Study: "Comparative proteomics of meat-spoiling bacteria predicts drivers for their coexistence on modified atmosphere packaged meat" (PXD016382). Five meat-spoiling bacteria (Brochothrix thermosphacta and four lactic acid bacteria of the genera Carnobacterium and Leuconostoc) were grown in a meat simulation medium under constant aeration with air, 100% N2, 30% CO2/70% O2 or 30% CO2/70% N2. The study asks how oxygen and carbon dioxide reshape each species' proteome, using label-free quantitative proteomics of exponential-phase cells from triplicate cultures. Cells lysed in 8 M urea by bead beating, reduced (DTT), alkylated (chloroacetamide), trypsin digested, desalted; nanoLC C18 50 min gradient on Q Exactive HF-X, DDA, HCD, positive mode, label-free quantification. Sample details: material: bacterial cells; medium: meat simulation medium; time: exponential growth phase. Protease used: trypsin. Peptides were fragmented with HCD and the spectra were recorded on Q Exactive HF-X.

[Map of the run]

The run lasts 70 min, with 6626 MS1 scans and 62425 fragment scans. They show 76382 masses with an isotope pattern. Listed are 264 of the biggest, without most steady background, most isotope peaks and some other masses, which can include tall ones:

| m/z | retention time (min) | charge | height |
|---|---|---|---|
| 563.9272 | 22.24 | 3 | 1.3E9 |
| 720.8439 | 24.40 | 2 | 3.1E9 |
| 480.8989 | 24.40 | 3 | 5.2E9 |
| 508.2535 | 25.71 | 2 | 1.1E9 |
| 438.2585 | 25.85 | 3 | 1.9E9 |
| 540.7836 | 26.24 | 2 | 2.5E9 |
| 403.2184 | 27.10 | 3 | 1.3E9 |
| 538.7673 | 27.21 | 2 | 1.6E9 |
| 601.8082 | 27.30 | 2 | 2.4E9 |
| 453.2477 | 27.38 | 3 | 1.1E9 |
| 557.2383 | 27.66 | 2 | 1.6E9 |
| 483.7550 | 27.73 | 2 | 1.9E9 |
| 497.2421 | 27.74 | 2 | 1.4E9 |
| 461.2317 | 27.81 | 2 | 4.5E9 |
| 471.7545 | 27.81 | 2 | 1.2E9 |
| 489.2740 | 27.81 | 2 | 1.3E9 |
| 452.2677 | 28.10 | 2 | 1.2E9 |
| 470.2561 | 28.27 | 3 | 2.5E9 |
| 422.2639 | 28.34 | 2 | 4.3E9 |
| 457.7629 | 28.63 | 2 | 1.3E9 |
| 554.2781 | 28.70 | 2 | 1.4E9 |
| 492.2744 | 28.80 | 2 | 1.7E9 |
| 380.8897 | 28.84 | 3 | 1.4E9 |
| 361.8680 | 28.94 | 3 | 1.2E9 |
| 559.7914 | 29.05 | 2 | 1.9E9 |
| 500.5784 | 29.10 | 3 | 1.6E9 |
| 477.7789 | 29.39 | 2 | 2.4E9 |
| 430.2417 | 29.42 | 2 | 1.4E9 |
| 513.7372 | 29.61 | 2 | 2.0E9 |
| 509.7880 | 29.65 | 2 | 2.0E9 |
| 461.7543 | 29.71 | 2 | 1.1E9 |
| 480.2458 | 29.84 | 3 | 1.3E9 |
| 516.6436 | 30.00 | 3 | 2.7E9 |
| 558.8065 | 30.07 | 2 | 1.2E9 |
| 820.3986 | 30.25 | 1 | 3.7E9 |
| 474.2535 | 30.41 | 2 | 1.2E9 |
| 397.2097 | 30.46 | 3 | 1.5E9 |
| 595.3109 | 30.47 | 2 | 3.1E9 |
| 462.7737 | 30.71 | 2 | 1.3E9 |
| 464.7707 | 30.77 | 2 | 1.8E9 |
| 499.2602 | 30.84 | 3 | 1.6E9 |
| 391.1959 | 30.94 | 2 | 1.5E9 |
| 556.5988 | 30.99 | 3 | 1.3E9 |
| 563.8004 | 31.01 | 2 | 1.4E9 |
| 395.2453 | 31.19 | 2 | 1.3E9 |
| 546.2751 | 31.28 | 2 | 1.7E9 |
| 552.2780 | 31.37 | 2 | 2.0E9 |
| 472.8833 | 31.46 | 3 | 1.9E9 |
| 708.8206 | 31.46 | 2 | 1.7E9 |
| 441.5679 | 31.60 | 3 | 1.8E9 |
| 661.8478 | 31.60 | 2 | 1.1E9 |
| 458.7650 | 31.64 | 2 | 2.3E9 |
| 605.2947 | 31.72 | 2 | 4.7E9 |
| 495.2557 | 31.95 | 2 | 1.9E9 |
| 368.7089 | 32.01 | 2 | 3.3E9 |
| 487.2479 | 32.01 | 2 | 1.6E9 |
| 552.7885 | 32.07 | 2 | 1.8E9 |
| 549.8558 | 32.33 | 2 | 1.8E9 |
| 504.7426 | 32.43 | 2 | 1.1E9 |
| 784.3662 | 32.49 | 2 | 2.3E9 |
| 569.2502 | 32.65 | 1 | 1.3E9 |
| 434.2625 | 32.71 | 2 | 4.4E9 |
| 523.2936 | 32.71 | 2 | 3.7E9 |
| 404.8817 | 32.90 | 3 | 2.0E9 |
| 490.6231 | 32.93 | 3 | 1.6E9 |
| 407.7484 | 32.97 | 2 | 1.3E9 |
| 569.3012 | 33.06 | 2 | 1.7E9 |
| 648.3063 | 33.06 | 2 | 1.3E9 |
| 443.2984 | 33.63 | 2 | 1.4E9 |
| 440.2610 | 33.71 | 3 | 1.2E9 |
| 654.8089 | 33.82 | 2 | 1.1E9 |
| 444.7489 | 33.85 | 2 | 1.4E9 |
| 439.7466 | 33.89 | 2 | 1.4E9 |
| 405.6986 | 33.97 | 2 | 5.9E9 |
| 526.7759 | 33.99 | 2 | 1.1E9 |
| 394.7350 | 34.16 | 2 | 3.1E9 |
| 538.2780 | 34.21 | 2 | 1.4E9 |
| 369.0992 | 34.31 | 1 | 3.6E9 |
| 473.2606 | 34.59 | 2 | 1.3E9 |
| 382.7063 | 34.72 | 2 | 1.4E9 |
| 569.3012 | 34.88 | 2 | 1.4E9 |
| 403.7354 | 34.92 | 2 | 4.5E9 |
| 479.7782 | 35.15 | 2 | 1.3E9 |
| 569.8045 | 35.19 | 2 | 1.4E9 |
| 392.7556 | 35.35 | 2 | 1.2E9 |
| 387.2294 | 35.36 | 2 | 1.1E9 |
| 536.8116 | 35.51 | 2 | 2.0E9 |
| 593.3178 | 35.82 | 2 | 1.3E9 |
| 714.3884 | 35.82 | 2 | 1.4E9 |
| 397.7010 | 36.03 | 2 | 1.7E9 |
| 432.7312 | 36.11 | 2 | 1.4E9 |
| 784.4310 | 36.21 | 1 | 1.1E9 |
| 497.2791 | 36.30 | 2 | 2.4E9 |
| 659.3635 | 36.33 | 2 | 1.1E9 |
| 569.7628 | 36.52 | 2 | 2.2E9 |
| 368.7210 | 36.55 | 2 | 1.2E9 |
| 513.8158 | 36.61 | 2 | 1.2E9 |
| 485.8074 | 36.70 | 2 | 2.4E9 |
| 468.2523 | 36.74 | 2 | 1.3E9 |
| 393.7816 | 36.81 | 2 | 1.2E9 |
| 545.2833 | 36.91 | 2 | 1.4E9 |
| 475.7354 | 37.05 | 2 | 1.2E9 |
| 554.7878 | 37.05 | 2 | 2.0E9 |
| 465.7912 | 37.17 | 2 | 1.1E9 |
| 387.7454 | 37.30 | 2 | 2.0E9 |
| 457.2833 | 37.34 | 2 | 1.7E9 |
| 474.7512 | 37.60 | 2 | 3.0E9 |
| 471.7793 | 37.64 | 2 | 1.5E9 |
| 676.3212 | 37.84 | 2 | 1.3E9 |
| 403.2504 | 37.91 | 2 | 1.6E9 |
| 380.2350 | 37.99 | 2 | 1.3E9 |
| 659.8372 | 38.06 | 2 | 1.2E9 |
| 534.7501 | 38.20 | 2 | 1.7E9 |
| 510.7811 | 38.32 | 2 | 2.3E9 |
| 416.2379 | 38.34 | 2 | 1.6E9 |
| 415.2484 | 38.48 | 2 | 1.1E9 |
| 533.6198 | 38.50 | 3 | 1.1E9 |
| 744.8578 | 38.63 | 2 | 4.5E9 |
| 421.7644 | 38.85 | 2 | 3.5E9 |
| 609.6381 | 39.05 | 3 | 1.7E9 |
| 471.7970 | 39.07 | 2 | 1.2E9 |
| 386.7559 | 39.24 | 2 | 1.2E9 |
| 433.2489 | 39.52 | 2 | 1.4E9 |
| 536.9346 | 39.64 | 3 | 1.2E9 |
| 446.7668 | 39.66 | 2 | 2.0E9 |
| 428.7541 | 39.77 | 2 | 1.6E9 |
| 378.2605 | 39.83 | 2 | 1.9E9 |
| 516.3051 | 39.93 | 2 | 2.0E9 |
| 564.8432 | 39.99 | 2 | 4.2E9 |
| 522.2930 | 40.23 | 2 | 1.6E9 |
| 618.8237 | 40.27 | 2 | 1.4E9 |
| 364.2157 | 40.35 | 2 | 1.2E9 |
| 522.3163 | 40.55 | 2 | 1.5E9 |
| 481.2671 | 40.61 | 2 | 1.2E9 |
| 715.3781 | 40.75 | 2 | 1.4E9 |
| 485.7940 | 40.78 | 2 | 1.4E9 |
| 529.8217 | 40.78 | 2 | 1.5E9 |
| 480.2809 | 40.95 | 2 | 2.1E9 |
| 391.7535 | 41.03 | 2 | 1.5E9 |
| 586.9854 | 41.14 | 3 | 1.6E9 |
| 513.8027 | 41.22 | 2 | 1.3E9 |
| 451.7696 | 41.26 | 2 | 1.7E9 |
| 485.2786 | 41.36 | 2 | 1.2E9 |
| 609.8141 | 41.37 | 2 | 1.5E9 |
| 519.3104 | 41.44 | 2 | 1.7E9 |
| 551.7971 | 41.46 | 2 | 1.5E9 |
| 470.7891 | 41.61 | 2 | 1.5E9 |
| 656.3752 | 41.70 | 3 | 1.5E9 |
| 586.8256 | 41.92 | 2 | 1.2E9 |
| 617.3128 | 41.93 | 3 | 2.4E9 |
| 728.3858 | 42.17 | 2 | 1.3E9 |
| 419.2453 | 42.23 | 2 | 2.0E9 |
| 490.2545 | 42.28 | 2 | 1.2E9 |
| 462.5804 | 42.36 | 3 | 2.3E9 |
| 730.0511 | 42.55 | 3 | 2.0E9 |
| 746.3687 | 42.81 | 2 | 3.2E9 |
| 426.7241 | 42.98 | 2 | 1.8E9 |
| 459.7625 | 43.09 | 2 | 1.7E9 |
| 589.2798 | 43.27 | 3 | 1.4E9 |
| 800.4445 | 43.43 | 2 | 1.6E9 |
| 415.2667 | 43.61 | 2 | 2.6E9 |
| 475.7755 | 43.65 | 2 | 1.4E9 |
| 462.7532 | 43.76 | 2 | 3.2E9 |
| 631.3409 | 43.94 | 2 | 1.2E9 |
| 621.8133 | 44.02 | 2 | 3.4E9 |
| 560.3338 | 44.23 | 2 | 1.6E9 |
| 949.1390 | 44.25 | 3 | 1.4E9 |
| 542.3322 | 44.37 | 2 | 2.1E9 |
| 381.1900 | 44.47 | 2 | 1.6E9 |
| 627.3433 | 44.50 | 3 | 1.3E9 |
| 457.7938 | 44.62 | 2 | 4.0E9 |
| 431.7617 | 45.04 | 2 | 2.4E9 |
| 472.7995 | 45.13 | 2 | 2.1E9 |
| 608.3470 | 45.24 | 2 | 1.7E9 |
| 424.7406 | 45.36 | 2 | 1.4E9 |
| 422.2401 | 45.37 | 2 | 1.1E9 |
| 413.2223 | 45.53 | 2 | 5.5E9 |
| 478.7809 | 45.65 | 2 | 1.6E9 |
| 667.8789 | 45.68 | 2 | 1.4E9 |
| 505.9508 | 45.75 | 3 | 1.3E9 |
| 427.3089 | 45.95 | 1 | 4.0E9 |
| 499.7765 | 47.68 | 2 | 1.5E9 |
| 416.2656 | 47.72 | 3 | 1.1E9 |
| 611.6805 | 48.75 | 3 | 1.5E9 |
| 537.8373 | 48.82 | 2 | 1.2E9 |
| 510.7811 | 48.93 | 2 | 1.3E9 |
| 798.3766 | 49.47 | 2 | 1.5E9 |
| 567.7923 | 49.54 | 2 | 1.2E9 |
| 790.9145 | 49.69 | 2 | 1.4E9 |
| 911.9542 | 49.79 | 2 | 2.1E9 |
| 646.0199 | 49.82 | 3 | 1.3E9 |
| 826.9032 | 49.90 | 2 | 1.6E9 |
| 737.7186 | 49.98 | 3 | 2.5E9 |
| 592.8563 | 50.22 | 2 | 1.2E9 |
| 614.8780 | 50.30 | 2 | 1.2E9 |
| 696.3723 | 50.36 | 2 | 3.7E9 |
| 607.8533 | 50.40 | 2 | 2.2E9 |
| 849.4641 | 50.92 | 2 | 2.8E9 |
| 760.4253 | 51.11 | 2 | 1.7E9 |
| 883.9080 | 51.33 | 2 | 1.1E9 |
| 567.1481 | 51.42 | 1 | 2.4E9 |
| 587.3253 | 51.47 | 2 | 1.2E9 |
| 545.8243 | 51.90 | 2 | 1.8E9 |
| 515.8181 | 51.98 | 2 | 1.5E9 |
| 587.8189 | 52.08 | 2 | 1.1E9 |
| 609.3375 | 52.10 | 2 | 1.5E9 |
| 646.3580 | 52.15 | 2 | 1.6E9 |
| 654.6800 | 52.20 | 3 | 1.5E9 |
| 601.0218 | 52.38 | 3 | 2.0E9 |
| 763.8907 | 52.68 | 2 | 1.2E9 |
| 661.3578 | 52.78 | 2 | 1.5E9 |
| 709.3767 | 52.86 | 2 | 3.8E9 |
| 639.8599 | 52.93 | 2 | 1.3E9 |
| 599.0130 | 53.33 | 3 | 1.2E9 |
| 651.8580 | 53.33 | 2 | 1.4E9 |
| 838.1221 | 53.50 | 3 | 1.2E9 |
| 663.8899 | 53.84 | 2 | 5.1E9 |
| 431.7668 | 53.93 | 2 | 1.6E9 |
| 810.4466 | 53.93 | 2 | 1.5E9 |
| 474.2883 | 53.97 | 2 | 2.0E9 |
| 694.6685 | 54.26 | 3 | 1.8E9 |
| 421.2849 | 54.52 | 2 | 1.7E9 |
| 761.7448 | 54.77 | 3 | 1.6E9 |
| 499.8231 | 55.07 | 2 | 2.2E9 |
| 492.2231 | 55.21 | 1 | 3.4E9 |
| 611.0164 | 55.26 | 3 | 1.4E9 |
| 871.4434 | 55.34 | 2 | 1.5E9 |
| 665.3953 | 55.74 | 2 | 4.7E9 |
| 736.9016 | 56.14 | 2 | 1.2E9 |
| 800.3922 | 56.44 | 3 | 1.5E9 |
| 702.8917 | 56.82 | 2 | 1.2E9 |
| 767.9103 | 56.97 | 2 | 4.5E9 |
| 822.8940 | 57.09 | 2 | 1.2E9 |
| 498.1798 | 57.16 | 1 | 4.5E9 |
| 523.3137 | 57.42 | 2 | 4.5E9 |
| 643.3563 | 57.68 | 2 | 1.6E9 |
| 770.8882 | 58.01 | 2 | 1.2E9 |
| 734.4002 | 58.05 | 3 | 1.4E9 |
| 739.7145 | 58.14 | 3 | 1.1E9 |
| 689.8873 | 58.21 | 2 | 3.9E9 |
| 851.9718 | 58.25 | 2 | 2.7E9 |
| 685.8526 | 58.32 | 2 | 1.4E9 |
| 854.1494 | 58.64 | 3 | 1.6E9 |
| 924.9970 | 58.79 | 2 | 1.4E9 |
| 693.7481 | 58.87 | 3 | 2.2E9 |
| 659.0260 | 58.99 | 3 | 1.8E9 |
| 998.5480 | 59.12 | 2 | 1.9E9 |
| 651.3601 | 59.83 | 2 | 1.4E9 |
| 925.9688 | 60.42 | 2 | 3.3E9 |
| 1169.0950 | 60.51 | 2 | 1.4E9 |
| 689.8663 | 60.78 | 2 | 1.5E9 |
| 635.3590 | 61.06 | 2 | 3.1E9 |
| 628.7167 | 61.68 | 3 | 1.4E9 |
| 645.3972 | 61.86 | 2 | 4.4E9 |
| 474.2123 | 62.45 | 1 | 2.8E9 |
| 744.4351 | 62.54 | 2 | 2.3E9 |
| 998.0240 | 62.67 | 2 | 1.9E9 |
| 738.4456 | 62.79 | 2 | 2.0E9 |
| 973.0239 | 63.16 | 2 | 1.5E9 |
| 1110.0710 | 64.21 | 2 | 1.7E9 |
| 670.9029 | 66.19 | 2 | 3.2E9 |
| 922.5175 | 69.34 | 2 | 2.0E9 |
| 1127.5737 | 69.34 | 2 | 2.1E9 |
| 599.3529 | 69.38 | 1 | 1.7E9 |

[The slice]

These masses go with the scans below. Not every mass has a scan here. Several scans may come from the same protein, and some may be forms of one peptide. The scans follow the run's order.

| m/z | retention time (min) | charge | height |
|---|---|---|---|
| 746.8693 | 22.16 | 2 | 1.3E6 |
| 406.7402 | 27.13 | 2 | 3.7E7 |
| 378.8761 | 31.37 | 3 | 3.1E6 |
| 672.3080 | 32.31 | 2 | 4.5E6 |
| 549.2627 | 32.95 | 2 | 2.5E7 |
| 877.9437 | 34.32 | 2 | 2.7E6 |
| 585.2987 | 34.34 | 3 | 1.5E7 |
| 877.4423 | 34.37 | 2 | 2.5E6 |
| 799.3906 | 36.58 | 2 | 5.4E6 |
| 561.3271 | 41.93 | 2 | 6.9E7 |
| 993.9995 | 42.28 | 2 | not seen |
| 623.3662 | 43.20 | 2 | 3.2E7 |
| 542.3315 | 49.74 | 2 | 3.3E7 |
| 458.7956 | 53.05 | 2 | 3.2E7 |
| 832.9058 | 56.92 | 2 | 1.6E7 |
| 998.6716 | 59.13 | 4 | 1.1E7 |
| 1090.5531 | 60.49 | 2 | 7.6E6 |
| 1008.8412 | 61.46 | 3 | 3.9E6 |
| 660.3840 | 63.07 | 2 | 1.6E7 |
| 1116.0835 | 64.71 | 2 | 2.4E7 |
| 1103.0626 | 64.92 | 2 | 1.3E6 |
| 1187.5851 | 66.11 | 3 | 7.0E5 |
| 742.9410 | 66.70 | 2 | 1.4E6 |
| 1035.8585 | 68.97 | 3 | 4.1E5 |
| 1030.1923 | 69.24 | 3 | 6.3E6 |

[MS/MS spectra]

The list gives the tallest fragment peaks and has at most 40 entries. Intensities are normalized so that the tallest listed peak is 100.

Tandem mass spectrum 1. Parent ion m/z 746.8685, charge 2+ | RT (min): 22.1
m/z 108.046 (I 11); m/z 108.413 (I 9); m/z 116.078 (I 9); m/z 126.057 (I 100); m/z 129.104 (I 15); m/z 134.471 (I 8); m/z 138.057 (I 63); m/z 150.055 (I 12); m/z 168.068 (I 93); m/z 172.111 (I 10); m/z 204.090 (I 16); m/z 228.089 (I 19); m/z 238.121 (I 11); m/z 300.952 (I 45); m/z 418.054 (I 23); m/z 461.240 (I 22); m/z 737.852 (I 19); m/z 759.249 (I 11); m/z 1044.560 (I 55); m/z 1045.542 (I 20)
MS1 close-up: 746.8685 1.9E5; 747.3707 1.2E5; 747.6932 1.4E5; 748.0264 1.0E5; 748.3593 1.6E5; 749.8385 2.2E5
Assigned peaks: no ion series assigned
Possible identities: unknown

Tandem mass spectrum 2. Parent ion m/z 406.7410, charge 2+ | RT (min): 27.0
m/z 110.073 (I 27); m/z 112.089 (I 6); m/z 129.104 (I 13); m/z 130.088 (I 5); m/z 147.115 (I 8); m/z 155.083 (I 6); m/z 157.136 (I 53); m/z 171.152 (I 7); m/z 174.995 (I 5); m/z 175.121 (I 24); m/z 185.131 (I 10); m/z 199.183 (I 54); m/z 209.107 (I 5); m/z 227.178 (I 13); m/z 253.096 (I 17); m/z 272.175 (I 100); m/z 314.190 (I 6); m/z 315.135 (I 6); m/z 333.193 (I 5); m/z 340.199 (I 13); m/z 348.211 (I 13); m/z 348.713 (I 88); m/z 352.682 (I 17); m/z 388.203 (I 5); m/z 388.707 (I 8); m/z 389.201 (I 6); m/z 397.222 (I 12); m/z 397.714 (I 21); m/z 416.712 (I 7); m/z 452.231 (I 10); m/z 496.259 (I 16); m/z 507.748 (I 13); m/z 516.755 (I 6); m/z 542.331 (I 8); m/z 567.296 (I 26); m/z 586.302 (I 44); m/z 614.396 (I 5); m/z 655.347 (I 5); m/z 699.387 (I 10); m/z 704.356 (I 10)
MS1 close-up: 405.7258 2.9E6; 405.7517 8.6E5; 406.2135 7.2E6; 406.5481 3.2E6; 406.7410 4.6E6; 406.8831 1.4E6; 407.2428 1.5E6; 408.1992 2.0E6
Assigned peaks: 175.121 -> y1, 272.175 -> y2, 586.302 -> y5, 699.387 -> y6, 227.178 -> b2, 199.183 -> a2, 315.135 -> AQD internal, 112.089 -> R-NH3 immonium
Possible identities:
1. IIAQDPR - 0.95
Probable second peptide in the scan: AIEAGAHAYASR, 3+, precursor 406.21. Ions: 185.131 -> b2, 333.193 -> y3, 496.259 -> y4, 567.296 -> y5, 704.356 -> y6

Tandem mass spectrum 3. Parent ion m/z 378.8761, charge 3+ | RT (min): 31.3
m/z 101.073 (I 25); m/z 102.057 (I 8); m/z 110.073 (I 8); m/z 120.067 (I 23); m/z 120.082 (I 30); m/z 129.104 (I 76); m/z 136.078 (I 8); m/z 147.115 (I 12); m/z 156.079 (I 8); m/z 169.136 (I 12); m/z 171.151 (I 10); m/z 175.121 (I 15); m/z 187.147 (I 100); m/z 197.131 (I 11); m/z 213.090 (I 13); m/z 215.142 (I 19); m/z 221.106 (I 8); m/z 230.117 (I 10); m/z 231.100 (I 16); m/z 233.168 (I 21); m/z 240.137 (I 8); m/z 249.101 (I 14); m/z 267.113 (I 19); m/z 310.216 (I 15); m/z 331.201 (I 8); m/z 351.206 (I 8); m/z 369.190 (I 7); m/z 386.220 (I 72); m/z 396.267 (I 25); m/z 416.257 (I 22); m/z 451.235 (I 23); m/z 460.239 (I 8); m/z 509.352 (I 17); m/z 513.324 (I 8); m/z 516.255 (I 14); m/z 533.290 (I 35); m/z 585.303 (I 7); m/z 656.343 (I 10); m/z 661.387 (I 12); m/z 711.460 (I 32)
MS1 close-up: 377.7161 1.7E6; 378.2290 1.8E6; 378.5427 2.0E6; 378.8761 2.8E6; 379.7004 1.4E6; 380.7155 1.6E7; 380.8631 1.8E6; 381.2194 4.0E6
Assigned peaks: 175.121 -> y1, 386.220 -> y3, 533.290 -> y4, 661.387 -> y5, 331.201 -> y5^2, 460.239 -> y7^2, 215.142 -> b2, 369.190 -> y3-NH3, 451.235 -> y7-H2O^2, 197.131 -> b2-H2O, 187.147 -> a2, 102.057 -> E immonium, 120.082 -> F immonium
Possible identities:
1. TIEEKFPNR isolated at M+1 - 0.99

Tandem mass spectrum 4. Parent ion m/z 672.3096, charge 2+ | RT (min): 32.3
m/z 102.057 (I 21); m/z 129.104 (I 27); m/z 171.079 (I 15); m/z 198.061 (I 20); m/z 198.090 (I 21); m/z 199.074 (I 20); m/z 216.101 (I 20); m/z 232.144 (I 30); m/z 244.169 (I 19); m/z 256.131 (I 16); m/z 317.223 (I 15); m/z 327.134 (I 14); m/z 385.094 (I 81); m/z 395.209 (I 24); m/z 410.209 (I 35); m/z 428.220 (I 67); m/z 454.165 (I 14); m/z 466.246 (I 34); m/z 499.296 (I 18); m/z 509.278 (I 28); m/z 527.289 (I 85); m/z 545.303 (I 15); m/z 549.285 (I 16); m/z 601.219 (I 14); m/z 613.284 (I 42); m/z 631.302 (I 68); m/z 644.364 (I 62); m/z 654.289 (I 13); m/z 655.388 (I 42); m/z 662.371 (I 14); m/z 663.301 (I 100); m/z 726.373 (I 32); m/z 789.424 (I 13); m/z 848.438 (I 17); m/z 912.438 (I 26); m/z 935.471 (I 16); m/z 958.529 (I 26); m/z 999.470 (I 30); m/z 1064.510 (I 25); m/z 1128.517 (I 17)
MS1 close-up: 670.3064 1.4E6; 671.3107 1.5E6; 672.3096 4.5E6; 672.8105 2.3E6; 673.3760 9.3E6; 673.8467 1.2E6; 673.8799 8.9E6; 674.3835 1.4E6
Assigned peaks: 232.144 -> y2, 395.209 -> y3, 466.246 -> y4, 613.284 -> y5, 726.373 -> y6, 912.438 -> y8, 999.470 -> y9, 1128.517 -> y10, 216.101 -> b2, 549.285 -> y5-CH4SO, 662.371 -> y6-CH4SO, 848.438 -> y8-CH4SO, 935.471 -> y9-CH4SO, 1064.510 -> y10-CH4SO, 198.090 -> b2-H2O, 199.074 -> b2-NH3, 327.134 -> b3-H2O, 601.219 -> b6-NH3, 663.301 -> p-H2O^2, 102.057 -> E immonium
Possible identities:
1. QSESGEIM[+15.9949]AYGR - 0.99

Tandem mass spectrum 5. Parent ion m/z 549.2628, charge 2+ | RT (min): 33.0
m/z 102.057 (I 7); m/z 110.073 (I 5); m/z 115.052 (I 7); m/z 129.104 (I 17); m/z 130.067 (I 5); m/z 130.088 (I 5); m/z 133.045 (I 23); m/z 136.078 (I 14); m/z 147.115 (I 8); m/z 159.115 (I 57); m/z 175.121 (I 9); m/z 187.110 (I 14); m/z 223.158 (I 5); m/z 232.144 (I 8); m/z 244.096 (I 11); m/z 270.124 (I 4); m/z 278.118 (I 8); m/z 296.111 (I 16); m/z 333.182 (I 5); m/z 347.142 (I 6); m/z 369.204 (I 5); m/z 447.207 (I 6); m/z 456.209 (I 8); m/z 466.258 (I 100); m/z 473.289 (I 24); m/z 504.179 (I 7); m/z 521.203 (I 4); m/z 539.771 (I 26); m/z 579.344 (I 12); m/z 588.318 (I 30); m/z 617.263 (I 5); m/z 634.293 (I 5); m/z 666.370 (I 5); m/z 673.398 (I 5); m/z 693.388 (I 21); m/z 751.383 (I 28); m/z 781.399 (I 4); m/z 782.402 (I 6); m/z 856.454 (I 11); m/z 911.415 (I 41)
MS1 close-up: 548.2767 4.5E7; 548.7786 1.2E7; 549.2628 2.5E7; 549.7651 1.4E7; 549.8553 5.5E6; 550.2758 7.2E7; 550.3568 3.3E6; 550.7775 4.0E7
Assigned peaks: 175.121 -> y1, 473.289 -> y4, 588.318 -> y5, 751.383 -> y6, 911.415 -> y7, 456.209 -> y7^2, 187.110 -> b2, 347.142 -> b3, 447.207 -> y7-H2O^2, 159.115 -> a2, 133.045 -> C(cam) immonium, 136.078 -> Y immonium
Possible identities:
1. SVC[+57.0215]YDGQIR - 0.99

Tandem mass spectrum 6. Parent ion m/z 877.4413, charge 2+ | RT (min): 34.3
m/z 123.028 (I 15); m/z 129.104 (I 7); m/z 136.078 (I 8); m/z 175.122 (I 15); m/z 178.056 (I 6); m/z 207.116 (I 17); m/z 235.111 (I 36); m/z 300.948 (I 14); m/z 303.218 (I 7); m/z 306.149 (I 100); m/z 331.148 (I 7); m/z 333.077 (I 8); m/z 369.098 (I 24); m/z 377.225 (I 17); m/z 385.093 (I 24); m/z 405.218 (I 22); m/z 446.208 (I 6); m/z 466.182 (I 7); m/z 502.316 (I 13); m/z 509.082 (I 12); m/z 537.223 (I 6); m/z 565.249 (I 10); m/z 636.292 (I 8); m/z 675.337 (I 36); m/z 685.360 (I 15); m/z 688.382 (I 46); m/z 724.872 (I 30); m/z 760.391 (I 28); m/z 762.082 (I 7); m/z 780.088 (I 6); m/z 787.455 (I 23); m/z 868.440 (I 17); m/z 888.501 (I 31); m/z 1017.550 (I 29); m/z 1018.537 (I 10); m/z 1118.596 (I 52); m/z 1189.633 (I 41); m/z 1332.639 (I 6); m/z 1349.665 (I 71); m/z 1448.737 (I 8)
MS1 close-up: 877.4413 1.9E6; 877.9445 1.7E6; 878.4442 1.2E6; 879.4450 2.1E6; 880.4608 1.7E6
Assigned peaks: 175.122 -> y1, 303.218 -> y2, 502.316 -> y4, 688.382 -> y6, 787.455 -> y7, 888.501 -> y8, 1017.550 -> y9, 1118.596 -> y10, 1189.633 -> y11, 1349.665 -> y12, 675.337 -> y12^2, 1448.737 -> y13, 724.872 -> y13^2, 760.391 -> y14^2, 235.111 -> b2, 306.149 -> b3, 405.218 -> b4, 565.249 -> b5, 636.292 -> b6, 1332.639 -> y12-NH3, 207.116 -> a2, 377.225 -> a4, 868.440 -> p-H2O^2, 331.148 -> AVC[+57.0215] internal, 136.078 -> Y immonium
Possible identities:
1. AYAVC[+57.0215]ATETVGEAQKR - 0.99

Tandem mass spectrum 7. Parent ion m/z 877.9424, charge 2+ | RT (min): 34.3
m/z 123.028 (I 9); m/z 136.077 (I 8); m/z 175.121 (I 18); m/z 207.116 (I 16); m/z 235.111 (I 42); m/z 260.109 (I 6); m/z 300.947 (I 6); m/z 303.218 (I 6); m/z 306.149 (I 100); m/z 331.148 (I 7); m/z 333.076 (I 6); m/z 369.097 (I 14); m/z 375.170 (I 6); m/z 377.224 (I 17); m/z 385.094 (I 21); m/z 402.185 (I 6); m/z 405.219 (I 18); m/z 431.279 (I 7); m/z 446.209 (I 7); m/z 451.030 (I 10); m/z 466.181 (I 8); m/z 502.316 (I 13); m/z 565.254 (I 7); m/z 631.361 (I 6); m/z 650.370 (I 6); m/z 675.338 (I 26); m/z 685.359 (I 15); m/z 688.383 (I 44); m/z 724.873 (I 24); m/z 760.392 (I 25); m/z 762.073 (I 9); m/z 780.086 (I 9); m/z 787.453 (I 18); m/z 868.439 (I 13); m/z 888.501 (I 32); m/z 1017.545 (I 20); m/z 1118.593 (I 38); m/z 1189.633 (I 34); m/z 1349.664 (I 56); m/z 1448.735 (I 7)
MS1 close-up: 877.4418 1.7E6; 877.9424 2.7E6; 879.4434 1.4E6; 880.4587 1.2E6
Assigned peaks: 175.121 -> y1, 303.218 -> y2, 431.279 -> y3, 502.316 -> y4, 631.361 -> y5, 688.383 -> y6, 787.453 -> y7, 888.501 -> y8, 1017.545 -> y9, 1118.593 -> y10, 1189.633 -> y11, 1349.664 -> y12, 675.338 -> y12^2, 1448.735 -> y13, 724.873 -> y13^2, 760.392 -> y14^2, 235.111 -> b2, 306.149 -> b3, 405.219 -> b4, 565.254 -> b5, 207.116 -> a2, 377.224 -> a4, 868.439 -> p-H2O^2, 260.109 -> VC[+57.0215] internal, 331.148 -> AVC[+57.0215] internal, 402.185 -> AVC[+57.0215]A internal, 136.077 -> Y immonium
Possible identities:
1. AYAVC[+57.0215]ATETVGEAQKR isolated at M+1 - 0.99

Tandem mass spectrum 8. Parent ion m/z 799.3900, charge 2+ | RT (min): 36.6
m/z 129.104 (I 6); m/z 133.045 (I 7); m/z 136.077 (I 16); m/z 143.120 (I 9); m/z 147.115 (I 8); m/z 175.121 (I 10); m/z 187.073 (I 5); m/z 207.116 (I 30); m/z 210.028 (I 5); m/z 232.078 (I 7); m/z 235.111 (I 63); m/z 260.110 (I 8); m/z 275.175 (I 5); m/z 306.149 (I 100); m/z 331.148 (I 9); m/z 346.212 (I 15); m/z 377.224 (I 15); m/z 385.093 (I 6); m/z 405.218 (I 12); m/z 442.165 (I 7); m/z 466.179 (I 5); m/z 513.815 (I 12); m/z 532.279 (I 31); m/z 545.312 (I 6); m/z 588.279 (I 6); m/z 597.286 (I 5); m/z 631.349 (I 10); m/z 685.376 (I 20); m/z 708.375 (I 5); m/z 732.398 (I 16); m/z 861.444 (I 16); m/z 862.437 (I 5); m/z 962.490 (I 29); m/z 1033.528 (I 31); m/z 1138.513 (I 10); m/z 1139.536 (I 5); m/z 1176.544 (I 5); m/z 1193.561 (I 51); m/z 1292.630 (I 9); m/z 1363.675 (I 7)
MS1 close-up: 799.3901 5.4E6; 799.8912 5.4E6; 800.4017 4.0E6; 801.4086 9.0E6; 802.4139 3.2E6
Against scan 6, the neutral mass is about 156.10 Da lighter. Shared peaks include that scan's b2, b3 and b4. Shifted by that mass: scan 6's y2 to 147.115 (y1 here), y4 to 346.212 (y3 here), y6 to 532.279 (y5 here), y7 to 631.349 (y6 here), y8 to 732.398 (y7 here).
Assigned peaks: 147.115 -> y1, 275.175 -> y2, 346.212 -> y3, 532.279 -> y5, 631.349 -> y6, 732.398 -> y7, 861.444 -> y8, 962.490 -> y9, 1033.528 -> y10, 1193.561 -> y11, 597.286 -> y11^2, 1292.630 -> y12, 1363.675 -> y13, 235.111 -> b2, 306.149 -> b3, 405.218 -> b4, 129.104 -> y1-H2O, 1176.544 -> y11-NH3, 588.279 -> y11-H2O^2, 207.116 -> a2, 377.224 -> a4, 187.073 -> GE internal, 232.078 -> C[+57.0215]A internal, 260.110 -> VC[+57.0215] internal, 331.148 -> AVC[+57.0215] internal, 133.045 -> C(cam) immonium, 136.077 -> Y immonium
Possible identities:
1. AYAVC[+57.0215]ATETVGEAQK - 0.99

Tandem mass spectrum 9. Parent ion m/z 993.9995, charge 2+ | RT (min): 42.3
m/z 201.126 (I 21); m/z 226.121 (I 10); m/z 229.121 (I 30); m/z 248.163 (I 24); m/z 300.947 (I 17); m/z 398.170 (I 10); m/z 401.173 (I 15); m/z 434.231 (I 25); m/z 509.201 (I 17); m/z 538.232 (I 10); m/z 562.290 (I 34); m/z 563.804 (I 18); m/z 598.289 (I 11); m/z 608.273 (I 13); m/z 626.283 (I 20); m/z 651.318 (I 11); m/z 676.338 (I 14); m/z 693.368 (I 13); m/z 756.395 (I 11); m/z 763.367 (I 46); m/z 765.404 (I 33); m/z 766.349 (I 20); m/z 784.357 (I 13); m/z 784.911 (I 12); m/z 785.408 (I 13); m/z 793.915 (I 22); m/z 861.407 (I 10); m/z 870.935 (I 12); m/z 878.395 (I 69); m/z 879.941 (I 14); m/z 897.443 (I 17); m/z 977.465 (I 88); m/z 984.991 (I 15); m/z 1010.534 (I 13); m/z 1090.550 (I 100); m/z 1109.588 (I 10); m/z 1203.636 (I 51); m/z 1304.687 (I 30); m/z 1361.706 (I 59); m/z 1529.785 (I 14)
Assigned peaks: 248.163 -> y2, 434.231 -> y4, 562.290 -> y6, 676.338 -> y7, 763.367 -> y8, 878.395 -> y9, 977.465 -> y10, 1090.550 -> y11, 1203.636 -> y12, 1304.687 -> y13, 1361.706 -> y14, 765.404 -> y16^2, 793.915 -> y17^2, 879.941 -> y19^2, 229.121 -> b2, 401.173 -> b4, 626.283 -> b7, 784.357 -> b9, 897.443 -> b10, 1010.534 -> b11, 1109.588 -> b12, 756.395 -> y16-H2O^2, 784.911 -> y17-H2O^2, 785.408 -> y17-NH3^2, 870.935 -> y19-H2O^2, 608.273 -> b7-H2O, 766.349 -> b9-H2O, 201.126 -> a2, 598.289 -> a7, 984.991 -> p-H2O^2, 226.121 -> GPA internal
Possible identities:
1. VEGDGPAGTIIVDSNGAGETK - 0.99

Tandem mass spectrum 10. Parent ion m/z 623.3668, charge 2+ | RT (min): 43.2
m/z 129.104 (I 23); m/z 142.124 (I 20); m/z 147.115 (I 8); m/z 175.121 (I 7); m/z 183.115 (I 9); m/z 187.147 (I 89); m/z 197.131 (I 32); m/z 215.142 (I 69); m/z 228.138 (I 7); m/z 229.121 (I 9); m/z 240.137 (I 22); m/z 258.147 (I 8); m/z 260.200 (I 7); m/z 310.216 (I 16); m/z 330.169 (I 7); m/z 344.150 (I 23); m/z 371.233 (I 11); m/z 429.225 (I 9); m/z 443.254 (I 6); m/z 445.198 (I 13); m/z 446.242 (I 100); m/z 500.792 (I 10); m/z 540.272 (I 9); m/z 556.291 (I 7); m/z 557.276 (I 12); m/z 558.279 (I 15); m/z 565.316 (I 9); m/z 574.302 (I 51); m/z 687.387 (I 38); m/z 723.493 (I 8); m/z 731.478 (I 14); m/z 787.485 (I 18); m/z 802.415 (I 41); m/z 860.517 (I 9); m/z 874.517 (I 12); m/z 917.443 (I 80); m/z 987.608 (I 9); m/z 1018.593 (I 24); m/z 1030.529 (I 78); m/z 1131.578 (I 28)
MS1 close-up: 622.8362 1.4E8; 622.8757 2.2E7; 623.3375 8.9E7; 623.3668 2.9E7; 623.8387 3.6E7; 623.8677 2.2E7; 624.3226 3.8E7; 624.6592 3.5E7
Assigned peaks: 147.115 -> y1, 260.200 -> y2, 731.478 -> y7, 860.517 -> y8, 1018.593 -> y10, 228.138 -> b3, 129.104 -> y1-H2O, 500.792 -> y10-H2O^2
Possible identities:
1. GAVGTEGTLTVIK - 0.90
Probable second peptide in the scan: ITLDDIQPSSR, 2+, precursor 622.83. Ions: 175.121 -> y1, 215.142 -> b2, 443.254 -> b4, 446.242 -> y4, 574.302 -> y5, 687.387 -> y6, 802.415 -> y7, 917.443 -> y8, 1030.529 -> y9, 1131.578 -> y10

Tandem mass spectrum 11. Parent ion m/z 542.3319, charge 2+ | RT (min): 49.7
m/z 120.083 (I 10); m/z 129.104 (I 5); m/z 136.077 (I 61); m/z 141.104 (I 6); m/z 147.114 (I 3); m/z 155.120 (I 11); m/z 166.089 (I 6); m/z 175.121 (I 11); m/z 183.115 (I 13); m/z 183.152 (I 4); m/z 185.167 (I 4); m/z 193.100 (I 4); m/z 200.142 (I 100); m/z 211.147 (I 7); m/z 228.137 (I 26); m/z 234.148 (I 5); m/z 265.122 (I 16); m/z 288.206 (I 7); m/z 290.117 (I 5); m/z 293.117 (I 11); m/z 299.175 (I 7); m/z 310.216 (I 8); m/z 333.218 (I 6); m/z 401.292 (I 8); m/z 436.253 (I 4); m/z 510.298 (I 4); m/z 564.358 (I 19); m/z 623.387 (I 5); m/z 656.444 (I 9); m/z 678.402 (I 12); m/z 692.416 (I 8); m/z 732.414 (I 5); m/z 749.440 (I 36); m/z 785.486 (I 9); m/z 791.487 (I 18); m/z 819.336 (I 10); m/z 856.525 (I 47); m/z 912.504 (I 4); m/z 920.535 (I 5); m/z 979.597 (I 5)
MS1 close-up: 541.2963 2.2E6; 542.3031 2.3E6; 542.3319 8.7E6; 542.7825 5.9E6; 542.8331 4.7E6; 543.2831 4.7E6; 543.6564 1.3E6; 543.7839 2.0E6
Assigned peaks: 147.114 -> y1, 234.148 -> y2, 333.218 -> y3, 656.444 -> y6, 785.486 -> y7, 856.525 -> y8, 228.137 -> b2, 299.175 -> b3, 129.104 -> y1-H2O, 200.142 -> a2, 310.216 -> PLV internal
Possible identities:
1. NIAEIPLVSK - 0.99

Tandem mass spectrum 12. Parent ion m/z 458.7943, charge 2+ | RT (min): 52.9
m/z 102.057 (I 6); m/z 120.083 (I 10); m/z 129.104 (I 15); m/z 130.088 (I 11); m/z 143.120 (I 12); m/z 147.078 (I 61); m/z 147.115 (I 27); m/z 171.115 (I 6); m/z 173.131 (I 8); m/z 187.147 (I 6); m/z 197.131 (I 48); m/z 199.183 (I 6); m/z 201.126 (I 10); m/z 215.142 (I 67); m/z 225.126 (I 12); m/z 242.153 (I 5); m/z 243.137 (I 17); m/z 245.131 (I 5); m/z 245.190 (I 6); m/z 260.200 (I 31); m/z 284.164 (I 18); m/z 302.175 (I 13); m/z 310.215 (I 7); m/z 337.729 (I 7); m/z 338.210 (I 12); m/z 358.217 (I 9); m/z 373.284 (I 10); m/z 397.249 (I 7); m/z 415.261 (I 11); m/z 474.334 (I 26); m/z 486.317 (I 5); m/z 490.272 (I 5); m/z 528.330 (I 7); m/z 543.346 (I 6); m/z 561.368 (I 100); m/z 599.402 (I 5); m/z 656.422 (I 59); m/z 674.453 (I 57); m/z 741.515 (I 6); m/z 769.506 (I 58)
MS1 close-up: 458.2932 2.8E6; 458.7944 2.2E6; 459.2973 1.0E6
Assigned peaks: 147.115 -> y1, 260.200 -> y2, 373.284 -> y3, 474.334 -> y4, 561.368 -> y5, 674.453 -> y6, 337.729 -> y6^2, 243.137 -> b2, 129.104 -> y1-H2O, 130.088 -> y1-NH3, 225.126 -> b2-H2O, 338.210 -> b3-H2O, 102.057 -> a1, 215.142 -> a2, 173.131 -> LS-CO internal, 201.126 -> LS internal, 284.164 -> LST-H2O internal, 302.175 -> LST internal, 415.261 -> LLST internal
Possible identities:
1. ELLSTILK - 0.99

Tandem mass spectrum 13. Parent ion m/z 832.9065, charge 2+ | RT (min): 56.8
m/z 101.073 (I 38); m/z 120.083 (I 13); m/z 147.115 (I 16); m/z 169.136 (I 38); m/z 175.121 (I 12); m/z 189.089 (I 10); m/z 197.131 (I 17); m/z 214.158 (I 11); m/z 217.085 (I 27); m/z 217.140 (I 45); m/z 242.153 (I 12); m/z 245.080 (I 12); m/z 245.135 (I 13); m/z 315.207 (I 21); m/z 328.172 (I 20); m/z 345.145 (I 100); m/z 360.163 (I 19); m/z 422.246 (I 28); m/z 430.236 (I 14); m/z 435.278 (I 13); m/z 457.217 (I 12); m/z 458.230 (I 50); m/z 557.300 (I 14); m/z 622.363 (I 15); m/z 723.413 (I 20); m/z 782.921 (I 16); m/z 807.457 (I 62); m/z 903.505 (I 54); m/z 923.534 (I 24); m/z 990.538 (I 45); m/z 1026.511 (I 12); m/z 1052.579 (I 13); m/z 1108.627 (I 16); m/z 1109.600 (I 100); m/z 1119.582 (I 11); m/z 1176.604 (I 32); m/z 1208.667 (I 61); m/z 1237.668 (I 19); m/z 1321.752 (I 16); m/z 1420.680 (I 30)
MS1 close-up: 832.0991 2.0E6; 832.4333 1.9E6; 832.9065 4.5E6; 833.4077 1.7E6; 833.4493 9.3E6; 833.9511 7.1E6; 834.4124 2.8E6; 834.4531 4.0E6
Assigned peaks: 175.121 -> y1, 435.278 -> y3, 903.505 -> y7, 990.538 -> y8, 1119.582 -> y9, 1176.604 -> y10, 1420.680 -> y12, 245.135 -> b2, 360.163 -> b3, 217.140 -> a2, 120.083 -> F immonium
Possible identities:
1. LMDEGESPEEILFR - 0.99
Probable second peptide in the scan: SEQIVGESITSIFQK, 2+, precursor 833.45. Ions: 147.115 -> y1, 217.085 -> b2, 345.145 -> b3, 422.246 -> y3, 458.230 -> b4, 557.300 -> b5, 622.363 -> y5, 723.413 -> y6, 923.534 -> y8, 1052.579 -> y9, 1109.600 -> y10, 1208.667 -> y11, 1321.752 -> y12

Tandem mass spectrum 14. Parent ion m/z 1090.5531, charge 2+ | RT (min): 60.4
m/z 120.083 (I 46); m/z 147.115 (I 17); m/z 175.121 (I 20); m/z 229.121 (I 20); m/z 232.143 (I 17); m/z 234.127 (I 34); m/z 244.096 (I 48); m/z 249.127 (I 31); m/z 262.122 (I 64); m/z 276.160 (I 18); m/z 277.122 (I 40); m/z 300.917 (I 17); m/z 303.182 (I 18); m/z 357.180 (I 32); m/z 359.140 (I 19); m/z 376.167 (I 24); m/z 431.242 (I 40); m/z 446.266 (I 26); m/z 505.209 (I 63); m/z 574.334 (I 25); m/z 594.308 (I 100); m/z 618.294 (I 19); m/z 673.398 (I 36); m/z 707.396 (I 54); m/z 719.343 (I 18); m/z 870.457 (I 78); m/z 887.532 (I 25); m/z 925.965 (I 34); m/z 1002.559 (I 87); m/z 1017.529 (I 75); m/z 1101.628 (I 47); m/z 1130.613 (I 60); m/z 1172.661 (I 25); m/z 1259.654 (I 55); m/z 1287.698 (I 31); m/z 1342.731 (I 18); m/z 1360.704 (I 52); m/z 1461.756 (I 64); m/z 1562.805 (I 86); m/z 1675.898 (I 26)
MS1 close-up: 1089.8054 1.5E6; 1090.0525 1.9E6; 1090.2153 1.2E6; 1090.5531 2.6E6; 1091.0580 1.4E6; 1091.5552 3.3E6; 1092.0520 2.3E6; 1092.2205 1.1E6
Assigned peaks: 175.121 -> y1, 303.182 -> y2, 431.242 -> y3, 594.308 -> y4, 707.396 -> y5, 870.457 -> y6, 1017.529 -> y7, 1130.613 -> y8, 1259.654 -> y9, 1360.704 -> y10, 1461.756 -> y11, 1562.805 -> y12, 1675.898 -> y13, 262.122 -> b2, 376.167 -> b3, 505.209 -> b4, 618.294 -> b5, 719.343 -> b6, 359.140 -> b3-NH3, 234.127 -> a2, 244.096 -> NE internal, 357.180 -> NEL internal, 120.083 -> F immonium
Possible identities:
1. NFNELTTTELFYIYQQR - 0.99

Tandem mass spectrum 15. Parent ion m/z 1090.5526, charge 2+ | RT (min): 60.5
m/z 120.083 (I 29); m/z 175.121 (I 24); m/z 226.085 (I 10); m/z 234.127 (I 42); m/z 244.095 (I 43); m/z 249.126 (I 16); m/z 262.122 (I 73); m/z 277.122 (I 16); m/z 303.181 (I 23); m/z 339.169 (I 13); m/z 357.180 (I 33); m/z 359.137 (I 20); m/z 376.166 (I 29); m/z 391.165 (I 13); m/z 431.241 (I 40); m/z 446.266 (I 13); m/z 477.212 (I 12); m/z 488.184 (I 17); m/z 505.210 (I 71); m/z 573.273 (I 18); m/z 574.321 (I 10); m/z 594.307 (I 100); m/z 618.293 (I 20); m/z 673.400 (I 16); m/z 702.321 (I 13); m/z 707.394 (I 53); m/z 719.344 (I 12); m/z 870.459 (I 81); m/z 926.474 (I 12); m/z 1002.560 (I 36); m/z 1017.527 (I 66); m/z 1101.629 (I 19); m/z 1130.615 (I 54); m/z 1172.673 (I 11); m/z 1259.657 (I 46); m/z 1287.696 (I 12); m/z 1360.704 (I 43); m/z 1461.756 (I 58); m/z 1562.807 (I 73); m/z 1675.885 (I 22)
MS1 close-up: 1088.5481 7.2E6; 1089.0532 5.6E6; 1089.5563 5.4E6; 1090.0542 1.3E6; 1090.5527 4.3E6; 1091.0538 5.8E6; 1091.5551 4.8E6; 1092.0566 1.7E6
The same precursor as scan 14 and at about the same time. Recurring here: that scan's y6, y7, y8, y9, y10, y11, y12 and y13.
Assigned peaks: 175.121 -> y1, 303.181 -> y2, 431.241 -> y3, 594.307 -> y4, 707.394 -> y5, 870.459 -> y6, 1017.527 -> y7, 1130.615 -> y8, 1259.657 -> y9, 1360.704 -> y10, 1461.756 -> y11, 1562.807 -> y12, 1675.885 -> y13, 262.122 -> b2, 376.166 -> b3, 505.210 -> b4, 618.293 -> b5, 719.344 -> b6, 359.137 -> b3-NH3, 488.184 -> b4-NH3, 702.321 -> b6-NH3, 234.127 -> a2, 477.212 -> a4, 226.085 -> NE-H2O internal, 244.095 -> NE internal, 339.169 -> NEL-H2O internal, 357.180 -> NEL internal, 391.165 -> FNE internal, 120.083 -> F immonium
Possible identities:
1. NFNELTTTELFYIYQQR - 0.99

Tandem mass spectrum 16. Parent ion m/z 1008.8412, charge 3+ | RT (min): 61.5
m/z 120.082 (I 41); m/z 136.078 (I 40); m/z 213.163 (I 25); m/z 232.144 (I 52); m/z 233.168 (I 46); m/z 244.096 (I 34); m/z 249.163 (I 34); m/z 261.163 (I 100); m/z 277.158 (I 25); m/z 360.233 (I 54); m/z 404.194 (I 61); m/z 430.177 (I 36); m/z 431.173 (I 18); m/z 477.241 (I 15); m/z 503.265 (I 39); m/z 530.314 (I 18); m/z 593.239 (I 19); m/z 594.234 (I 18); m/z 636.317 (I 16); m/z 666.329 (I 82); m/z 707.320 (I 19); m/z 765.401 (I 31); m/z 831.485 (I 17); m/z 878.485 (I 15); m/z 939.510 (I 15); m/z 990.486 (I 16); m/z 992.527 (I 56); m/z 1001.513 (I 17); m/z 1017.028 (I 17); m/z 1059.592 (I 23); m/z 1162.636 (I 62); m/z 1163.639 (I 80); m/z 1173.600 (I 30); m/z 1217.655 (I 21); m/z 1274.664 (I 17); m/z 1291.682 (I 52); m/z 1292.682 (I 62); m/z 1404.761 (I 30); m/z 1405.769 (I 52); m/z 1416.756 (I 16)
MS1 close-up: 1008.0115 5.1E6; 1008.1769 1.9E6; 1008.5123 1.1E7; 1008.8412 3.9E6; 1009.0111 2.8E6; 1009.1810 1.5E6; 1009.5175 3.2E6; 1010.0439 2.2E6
Assigned peaks: 530.314 -> y4, 831.485 -> y7, 1059.592 -> y9, 1416.756 -> y12, 1017.028 -> y17^2, 261.163 -> b2, 360.233 -> b3, 990.486 -> b8, 277.158 -> y2-NH3, 233.168 -> a2, 120.082 -> F immonium, 136.078 -> Y immonium
Possible identities:
1. IFVVEQNC[+57.0215]PYQDIDELDLTSLHVFK isolated at M+2 - 0.50
2. IFVVEQN[+0.9840]C[+57.0215]PYQDIDELDLTSLHVFK isolated at M+1 - 0.30
3. IFVVEQ[+0.9840]NC[+57.0215]PYQDIDELDLTSLHVFK isolated at M+1 - 0.10

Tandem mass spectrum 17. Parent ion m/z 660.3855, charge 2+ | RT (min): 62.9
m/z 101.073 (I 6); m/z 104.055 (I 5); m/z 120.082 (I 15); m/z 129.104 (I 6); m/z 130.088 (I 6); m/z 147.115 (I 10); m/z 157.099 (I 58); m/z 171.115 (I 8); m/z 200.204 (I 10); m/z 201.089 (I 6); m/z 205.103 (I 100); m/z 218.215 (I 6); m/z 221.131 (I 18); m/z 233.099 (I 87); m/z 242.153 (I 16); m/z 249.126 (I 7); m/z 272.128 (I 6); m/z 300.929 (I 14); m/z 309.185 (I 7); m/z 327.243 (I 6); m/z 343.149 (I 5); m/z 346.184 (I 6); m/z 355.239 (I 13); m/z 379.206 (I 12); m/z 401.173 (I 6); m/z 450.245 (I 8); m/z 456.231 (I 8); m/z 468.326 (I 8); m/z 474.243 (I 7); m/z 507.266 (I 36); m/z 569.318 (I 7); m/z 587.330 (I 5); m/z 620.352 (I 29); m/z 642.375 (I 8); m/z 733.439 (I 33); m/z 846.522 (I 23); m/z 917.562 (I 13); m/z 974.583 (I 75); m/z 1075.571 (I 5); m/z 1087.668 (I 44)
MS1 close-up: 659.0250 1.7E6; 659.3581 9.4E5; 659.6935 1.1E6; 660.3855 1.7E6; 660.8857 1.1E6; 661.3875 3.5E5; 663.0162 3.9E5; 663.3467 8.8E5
Assigned peaks: 147.115 -> y1, 379.206 -> y3, 450.245 -> y4, 507.266 -> y5, 620.352 -> y6, 733.439 -> y7, 846.522 -> y8, 917.562 -> y9, 974.583 -> y10, 1087.668 -> y11, 233.099 -> b2, 346.184 -> b3, 474.243 -> b5, 587.330 -> b6, 129.104 -> y1-H2O, 130.088 -> y1-NH3, 456.231 -> b5-H2O, 569.318 -> b6-H2O, 205.103 -> a2, 171.115 -> IG internal, 242.153 -> IGA internal, 355.239 -> IGAL internal, 104.055 -> M immonium
Possible identities:
1. TMIGALLLGATMK - 0.99

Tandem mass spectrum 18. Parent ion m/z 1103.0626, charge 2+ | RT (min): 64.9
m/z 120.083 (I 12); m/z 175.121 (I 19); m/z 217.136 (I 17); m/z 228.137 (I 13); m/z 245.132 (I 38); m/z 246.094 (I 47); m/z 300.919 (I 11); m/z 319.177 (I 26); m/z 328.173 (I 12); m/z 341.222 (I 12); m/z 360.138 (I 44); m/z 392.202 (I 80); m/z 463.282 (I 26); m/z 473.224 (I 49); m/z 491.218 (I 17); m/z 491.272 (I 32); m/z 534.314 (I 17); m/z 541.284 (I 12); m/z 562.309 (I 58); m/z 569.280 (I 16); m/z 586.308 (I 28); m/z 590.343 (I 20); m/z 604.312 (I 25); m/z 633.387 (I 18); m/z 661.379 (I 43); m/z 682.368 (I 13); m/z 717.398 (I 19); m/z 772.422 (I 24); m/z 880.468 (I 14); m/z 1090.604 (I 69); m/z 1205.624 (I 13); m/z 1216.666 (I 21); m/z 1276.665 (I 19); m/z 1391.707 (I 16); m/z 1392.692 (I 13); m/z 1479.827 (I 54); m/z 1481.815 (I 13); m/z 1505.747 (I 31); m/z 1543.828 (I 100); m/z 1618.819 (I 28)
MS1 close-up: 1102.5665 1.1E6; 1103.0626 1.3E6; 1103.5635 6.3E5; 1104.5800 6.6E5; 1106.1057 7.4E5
Assigned peaks: 175.121 -> y1, 319.177 -> y3, 604.312 -> y6, 717.398 -> y7, 880.468 -> y8, 1090.604 -> y10, 1205.624 -> y11, 1276.665 -> y12, 1391.707 -> y13, 1505.747 -> y14, 1618.819 -> y15, 246.094 -> b2, 360.138 -> b3, 473.224 -> b4, 586.308 -> b5, 569.280 -> b5-NH3, 682.368 -> b6-NH3, 228.137 -> NL internal, 341.222 -> NLL internal
Possible identities:
1. NMNLLLNDADPIYLLGDSGR isolated at M+1 - 0.90

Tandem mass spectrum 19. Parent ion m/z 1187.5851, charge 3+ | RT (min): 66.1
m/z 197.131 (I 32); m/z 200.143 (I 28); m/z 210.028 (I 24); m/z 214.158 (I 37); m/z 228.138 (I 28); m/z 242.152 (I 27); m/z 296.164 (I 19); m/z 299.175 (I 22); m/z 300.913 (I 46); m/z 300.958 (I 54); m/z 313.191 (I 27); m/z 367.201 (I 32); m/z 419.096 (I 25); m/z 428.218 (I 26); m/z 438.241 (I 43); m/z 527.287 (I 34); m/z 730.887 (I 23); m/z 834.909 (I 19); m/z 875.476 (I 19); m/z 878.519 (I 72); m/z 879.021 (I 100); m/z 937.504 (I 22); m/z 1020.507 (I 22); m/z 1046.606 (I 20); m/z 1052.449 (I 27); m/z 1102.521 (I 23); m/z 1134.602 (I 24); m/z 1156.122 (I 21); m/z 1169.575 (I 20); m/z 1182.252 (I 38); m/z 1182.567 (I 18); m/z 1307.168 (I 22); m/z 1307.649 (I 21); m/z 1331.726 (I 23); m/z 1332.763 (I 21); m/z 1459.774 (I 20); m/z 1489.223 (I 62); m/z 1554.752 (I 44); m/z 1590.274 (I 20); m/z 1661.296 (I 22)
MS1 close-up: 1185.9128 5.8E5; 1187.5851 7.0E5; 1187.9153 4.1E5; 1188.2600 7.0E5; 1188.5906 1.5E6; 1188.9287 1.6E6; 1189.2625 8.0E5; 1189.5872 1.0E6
Assigned peaks: no ion series assigned
Possible identities: unknown

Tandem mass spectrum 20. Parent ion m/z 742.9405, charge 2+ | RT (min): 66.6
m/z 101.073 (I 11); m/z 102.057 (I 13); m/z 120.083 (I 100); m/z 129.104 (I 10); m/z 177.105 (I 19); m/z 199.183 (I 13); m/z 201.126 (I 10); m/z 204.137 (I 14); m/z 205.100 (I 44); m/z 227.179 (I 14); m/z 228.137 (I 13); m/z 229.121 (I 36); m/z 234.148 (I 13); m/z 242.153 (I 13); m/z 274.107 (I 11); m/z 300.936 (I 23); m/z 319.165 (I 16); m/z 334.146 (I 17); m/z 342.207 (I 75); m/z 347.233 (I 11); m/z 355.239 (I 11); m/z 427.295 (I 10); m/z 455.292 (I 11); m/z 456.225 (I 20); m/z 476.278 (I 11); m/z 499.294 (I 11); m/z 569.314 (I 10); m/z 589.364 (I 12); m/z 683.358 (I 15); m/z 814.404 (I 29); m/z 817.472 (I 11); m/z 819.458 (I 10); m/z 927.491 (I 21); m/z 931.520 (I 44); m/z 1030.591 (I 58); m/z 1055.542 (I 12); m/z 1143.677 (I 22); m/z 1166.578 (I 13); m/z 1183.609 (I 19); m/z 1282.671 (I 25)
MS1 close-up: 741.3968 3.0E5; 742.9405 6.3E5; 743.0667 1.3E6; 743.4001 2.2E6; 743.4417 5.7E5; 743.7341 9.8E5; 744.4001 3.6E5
Assigned peaks: 234.148 -> y2, 347.233 -> y3, 476.278 -> y4, 589.364 -> y5, 817.472 -> y7, 931.520 -> y8, 1030.591 -> y9, 1143.677 -> y10, 229.121 -> b2, 342.207 -> b3, 455.292 -> b4, 129.104 -> y1-H2O, 201.126 -> a2, 427.295 -> a4, 102.057 -> E immonium
Possible identities:
1. LDLLVNDILELSK - 0.99
Probable second peptide in the scan: FGESGLGLAIVQQLMNLHDGK, 3+, precursor 743.06. Ions: 204.137 -> y2, 205.100 -> b2, 319.165 -> y3, 334.146 -> b3, 456.225 -> y4, 569.314 -> y5, 683.358 -> y6, 814.404 -> y7, 1055.542 -> y9, 1183.609 -> y10, 1282.671 -> y11

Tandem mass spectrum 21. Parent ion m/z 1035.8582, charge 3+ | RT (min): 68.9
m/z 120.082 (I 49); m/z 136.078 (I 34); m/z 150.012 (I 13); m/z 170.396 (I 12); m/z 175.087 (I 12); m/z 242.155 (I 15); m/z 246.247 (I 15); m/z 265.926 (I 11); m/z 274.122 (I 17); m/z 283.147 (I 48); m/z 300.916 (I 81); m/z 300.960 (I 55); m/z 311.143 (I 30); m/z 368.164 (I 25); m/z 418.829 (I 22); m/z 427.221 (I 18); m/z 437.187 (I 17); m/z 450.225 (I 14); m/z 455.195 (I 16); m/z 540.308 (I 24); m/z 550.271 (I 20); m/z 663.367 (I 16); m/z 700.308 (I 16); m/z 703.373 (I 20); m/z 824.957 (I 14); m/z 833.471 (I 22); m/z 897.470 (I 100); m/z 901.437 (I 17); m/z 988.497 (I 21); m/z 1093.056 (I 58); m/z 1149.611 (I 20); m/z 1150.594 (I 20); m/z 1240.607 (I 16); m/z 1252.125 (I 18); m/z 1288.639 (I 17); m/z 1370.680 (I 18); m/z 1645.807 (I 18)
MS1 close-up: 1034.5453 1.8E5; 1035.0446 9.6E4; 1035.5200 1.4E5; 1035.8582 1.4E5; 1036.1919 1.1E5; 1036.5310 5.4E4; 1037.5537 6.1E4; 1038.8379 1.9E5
Assigned peaks: 550.271 -> y4, 897.470 -> y7, 1240.607 -> y10, 1645.807 -> y13, 1093.056 -> y18^2, 311.143 -> b2, 368.164 -> b3, 455.195 -> b4, 833.471 -> y7-CH4SO, 437.187 -> b4-H2O, 901.437 -> b8-H2O, 283.147 -> a2, 427.221 -> PISE internal, 540.308 -> PISEI internal, 703.373 -> PISEIY internal, 120.082 -> F immonium, 136.078 -> Y immonium
Possible identities:
1. FYGSFGFLPISEIYLEDDIPHIDM[+15.9949]LR isolated at M+2 - 0.90

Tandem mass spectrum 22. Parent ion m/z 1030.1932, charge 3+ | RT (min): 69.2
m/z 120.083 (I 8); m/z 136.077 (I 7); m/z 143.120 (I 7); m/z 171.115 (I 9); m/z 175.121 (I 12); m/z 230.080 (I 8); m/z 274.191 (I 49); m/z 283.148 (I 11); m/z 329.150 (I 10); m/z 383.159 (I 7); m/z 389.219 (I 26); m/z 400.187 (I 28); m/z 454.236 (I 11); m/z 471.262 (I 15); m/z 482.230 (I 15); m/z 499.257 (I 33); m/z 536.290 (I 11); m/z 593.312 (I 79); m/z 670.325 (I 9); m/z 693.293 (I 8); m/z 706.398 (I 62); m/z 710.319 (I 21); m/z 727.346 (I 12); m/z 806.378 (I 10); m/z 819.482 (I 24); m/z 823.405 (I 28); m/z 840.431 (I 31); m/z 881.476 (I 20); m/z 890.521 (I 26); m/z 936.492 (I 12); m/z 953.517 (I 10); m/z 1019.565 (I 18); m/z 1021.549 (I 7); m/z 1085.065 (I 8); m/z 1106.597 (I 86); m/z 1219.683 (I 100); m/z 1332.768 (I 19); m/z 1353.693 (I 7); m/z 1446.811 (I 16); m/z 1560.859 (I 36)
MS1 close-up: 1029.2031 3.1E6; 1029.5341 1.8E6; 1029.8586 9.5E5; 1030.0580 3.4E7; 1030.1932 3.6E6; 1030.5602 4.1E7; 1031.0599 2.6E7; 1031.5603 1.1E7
Assigned peaks: 175.121 -> y1, 881.476 -> y7, 1085.065 -> y18^2, 283.148 -> a2, 120.083 -> F immonium, 136.077 -> Y immonium
Possible identities:
1. FYGSFGFLPISEIYLEDDIPHIDMLR isolated at M+1 - 0.35

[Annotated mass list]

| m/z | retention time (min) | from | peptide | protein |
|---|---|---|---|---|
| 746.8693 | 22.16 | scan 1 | not assigned | - |
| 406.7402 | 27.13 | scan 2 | IIAQDPR | GNAT family N-acetyltransferase (A0AAW9JS96) |
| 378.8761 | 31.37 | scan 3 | TIEEKFPNR isolated at M+1 | GNAT family N-acetyltransferase (A0AAW9JS96) |
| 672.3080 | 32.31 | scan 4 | QSESGEIM[+15.9949]AYGR | GNAT family N-acetyltransferase (A0AAW9JS96) |
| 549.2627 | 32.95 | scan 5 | SVC[+57.0215]YDGQIR | hslO |
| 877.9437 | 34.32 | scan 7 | AYAVC[+57.0215]ATETVGEAQKR isolated at M+1 | hslO |
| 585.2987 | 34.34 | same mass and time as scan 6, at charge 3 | AYAVC[+57.0215]ATETVGEAQKR | hslO |
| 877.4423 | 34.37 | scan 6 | AYAVC[+57.0215]ATETVGEAQKR | hslO |
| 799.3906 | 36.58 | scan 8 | AYAVC[+57.0215]ATETVGEAQK | hslO |
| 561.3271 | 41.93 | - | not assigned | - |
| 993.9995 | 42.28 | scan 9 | VEGDGPAGTIIVDSNGAGETK | hslO |
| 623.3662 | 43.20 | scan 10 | GAVGTEGTLTVIK | hslO |
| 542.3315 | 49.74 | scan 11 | NIAEIPLVSK | hslO |
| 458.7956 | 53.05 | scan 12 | ELLSTILK | GNAT family N-acetyltransferase (A0AAW9JS96) |
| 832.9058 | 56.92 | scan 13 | LMDEGESPEEILFR | hslO |
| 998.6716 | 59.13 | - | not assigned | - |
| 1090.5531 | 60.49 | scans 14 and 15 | NFNELTTTELFYIYQQR | GNAT family N-acetyltransferase (A0AAW9JS96) |
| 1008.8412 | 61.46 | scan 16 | IFVVEQNC[+57.0215]PYQDIDELDLTSLHVFK isolated at M+2 (uncertain) | GNAT family N-acetyltransferase (A0AAW9JS96) |
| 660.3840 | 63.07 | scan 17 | TMIGALLLGATMK | hslO |
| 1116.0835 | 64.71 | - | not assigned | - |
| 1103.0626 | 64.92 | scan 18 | NMNLLLNDADPIYLLGDSGR isolated at M+1 | histidine kinase (A0AAW9JVW3) |
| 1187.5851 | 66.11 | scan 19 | not assigned | - |
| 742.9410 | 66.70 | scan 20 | LDLLVNDILELSK | histidine kinase (A0AAW9JVW3) |
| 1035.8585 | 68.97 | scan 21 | FYGSFGFLPISEIYLEDDIPHIDM[+15.9949]LR isolated at M+2 | GNAT family N-acetyltransferase (A0AAW9JS96) |
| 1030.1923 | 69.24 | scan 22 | FYGSFGFLPISEIYLEDDIPHIDMLR isolated at M+1 (only a guess) | GNAT family N-acetyltransferase (A0AAW9JS96), if the peptide is right |

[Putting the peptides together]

- Scans 2, 3, 4, 12, 14, 15, 16 and 21: 7 peptides of GNAT family N-acetyltransferase (RAK27_05800, A0AAW9JS96). These scans cover residues 7-23, 26-69, 89-105 and 118-143 of its 145 residues. Scan 22 may belong here too.
- Scans 5, 6, 7, 8, 9, 10, 11, 13 and 17: 8 peptides of 33 kDa chaperonin (hslO, A0AAW9K0G2). These scans cover residues 8-32, 46-58, 67-87, 109-121 and 195-218 of its 295 residues.
- Scans 18 and 20: 2 peptides of histidine kinase (RAK27_08880, A0AAW9JVW3). These scans cover residues 417-429 and 463-482 of its 589 residues.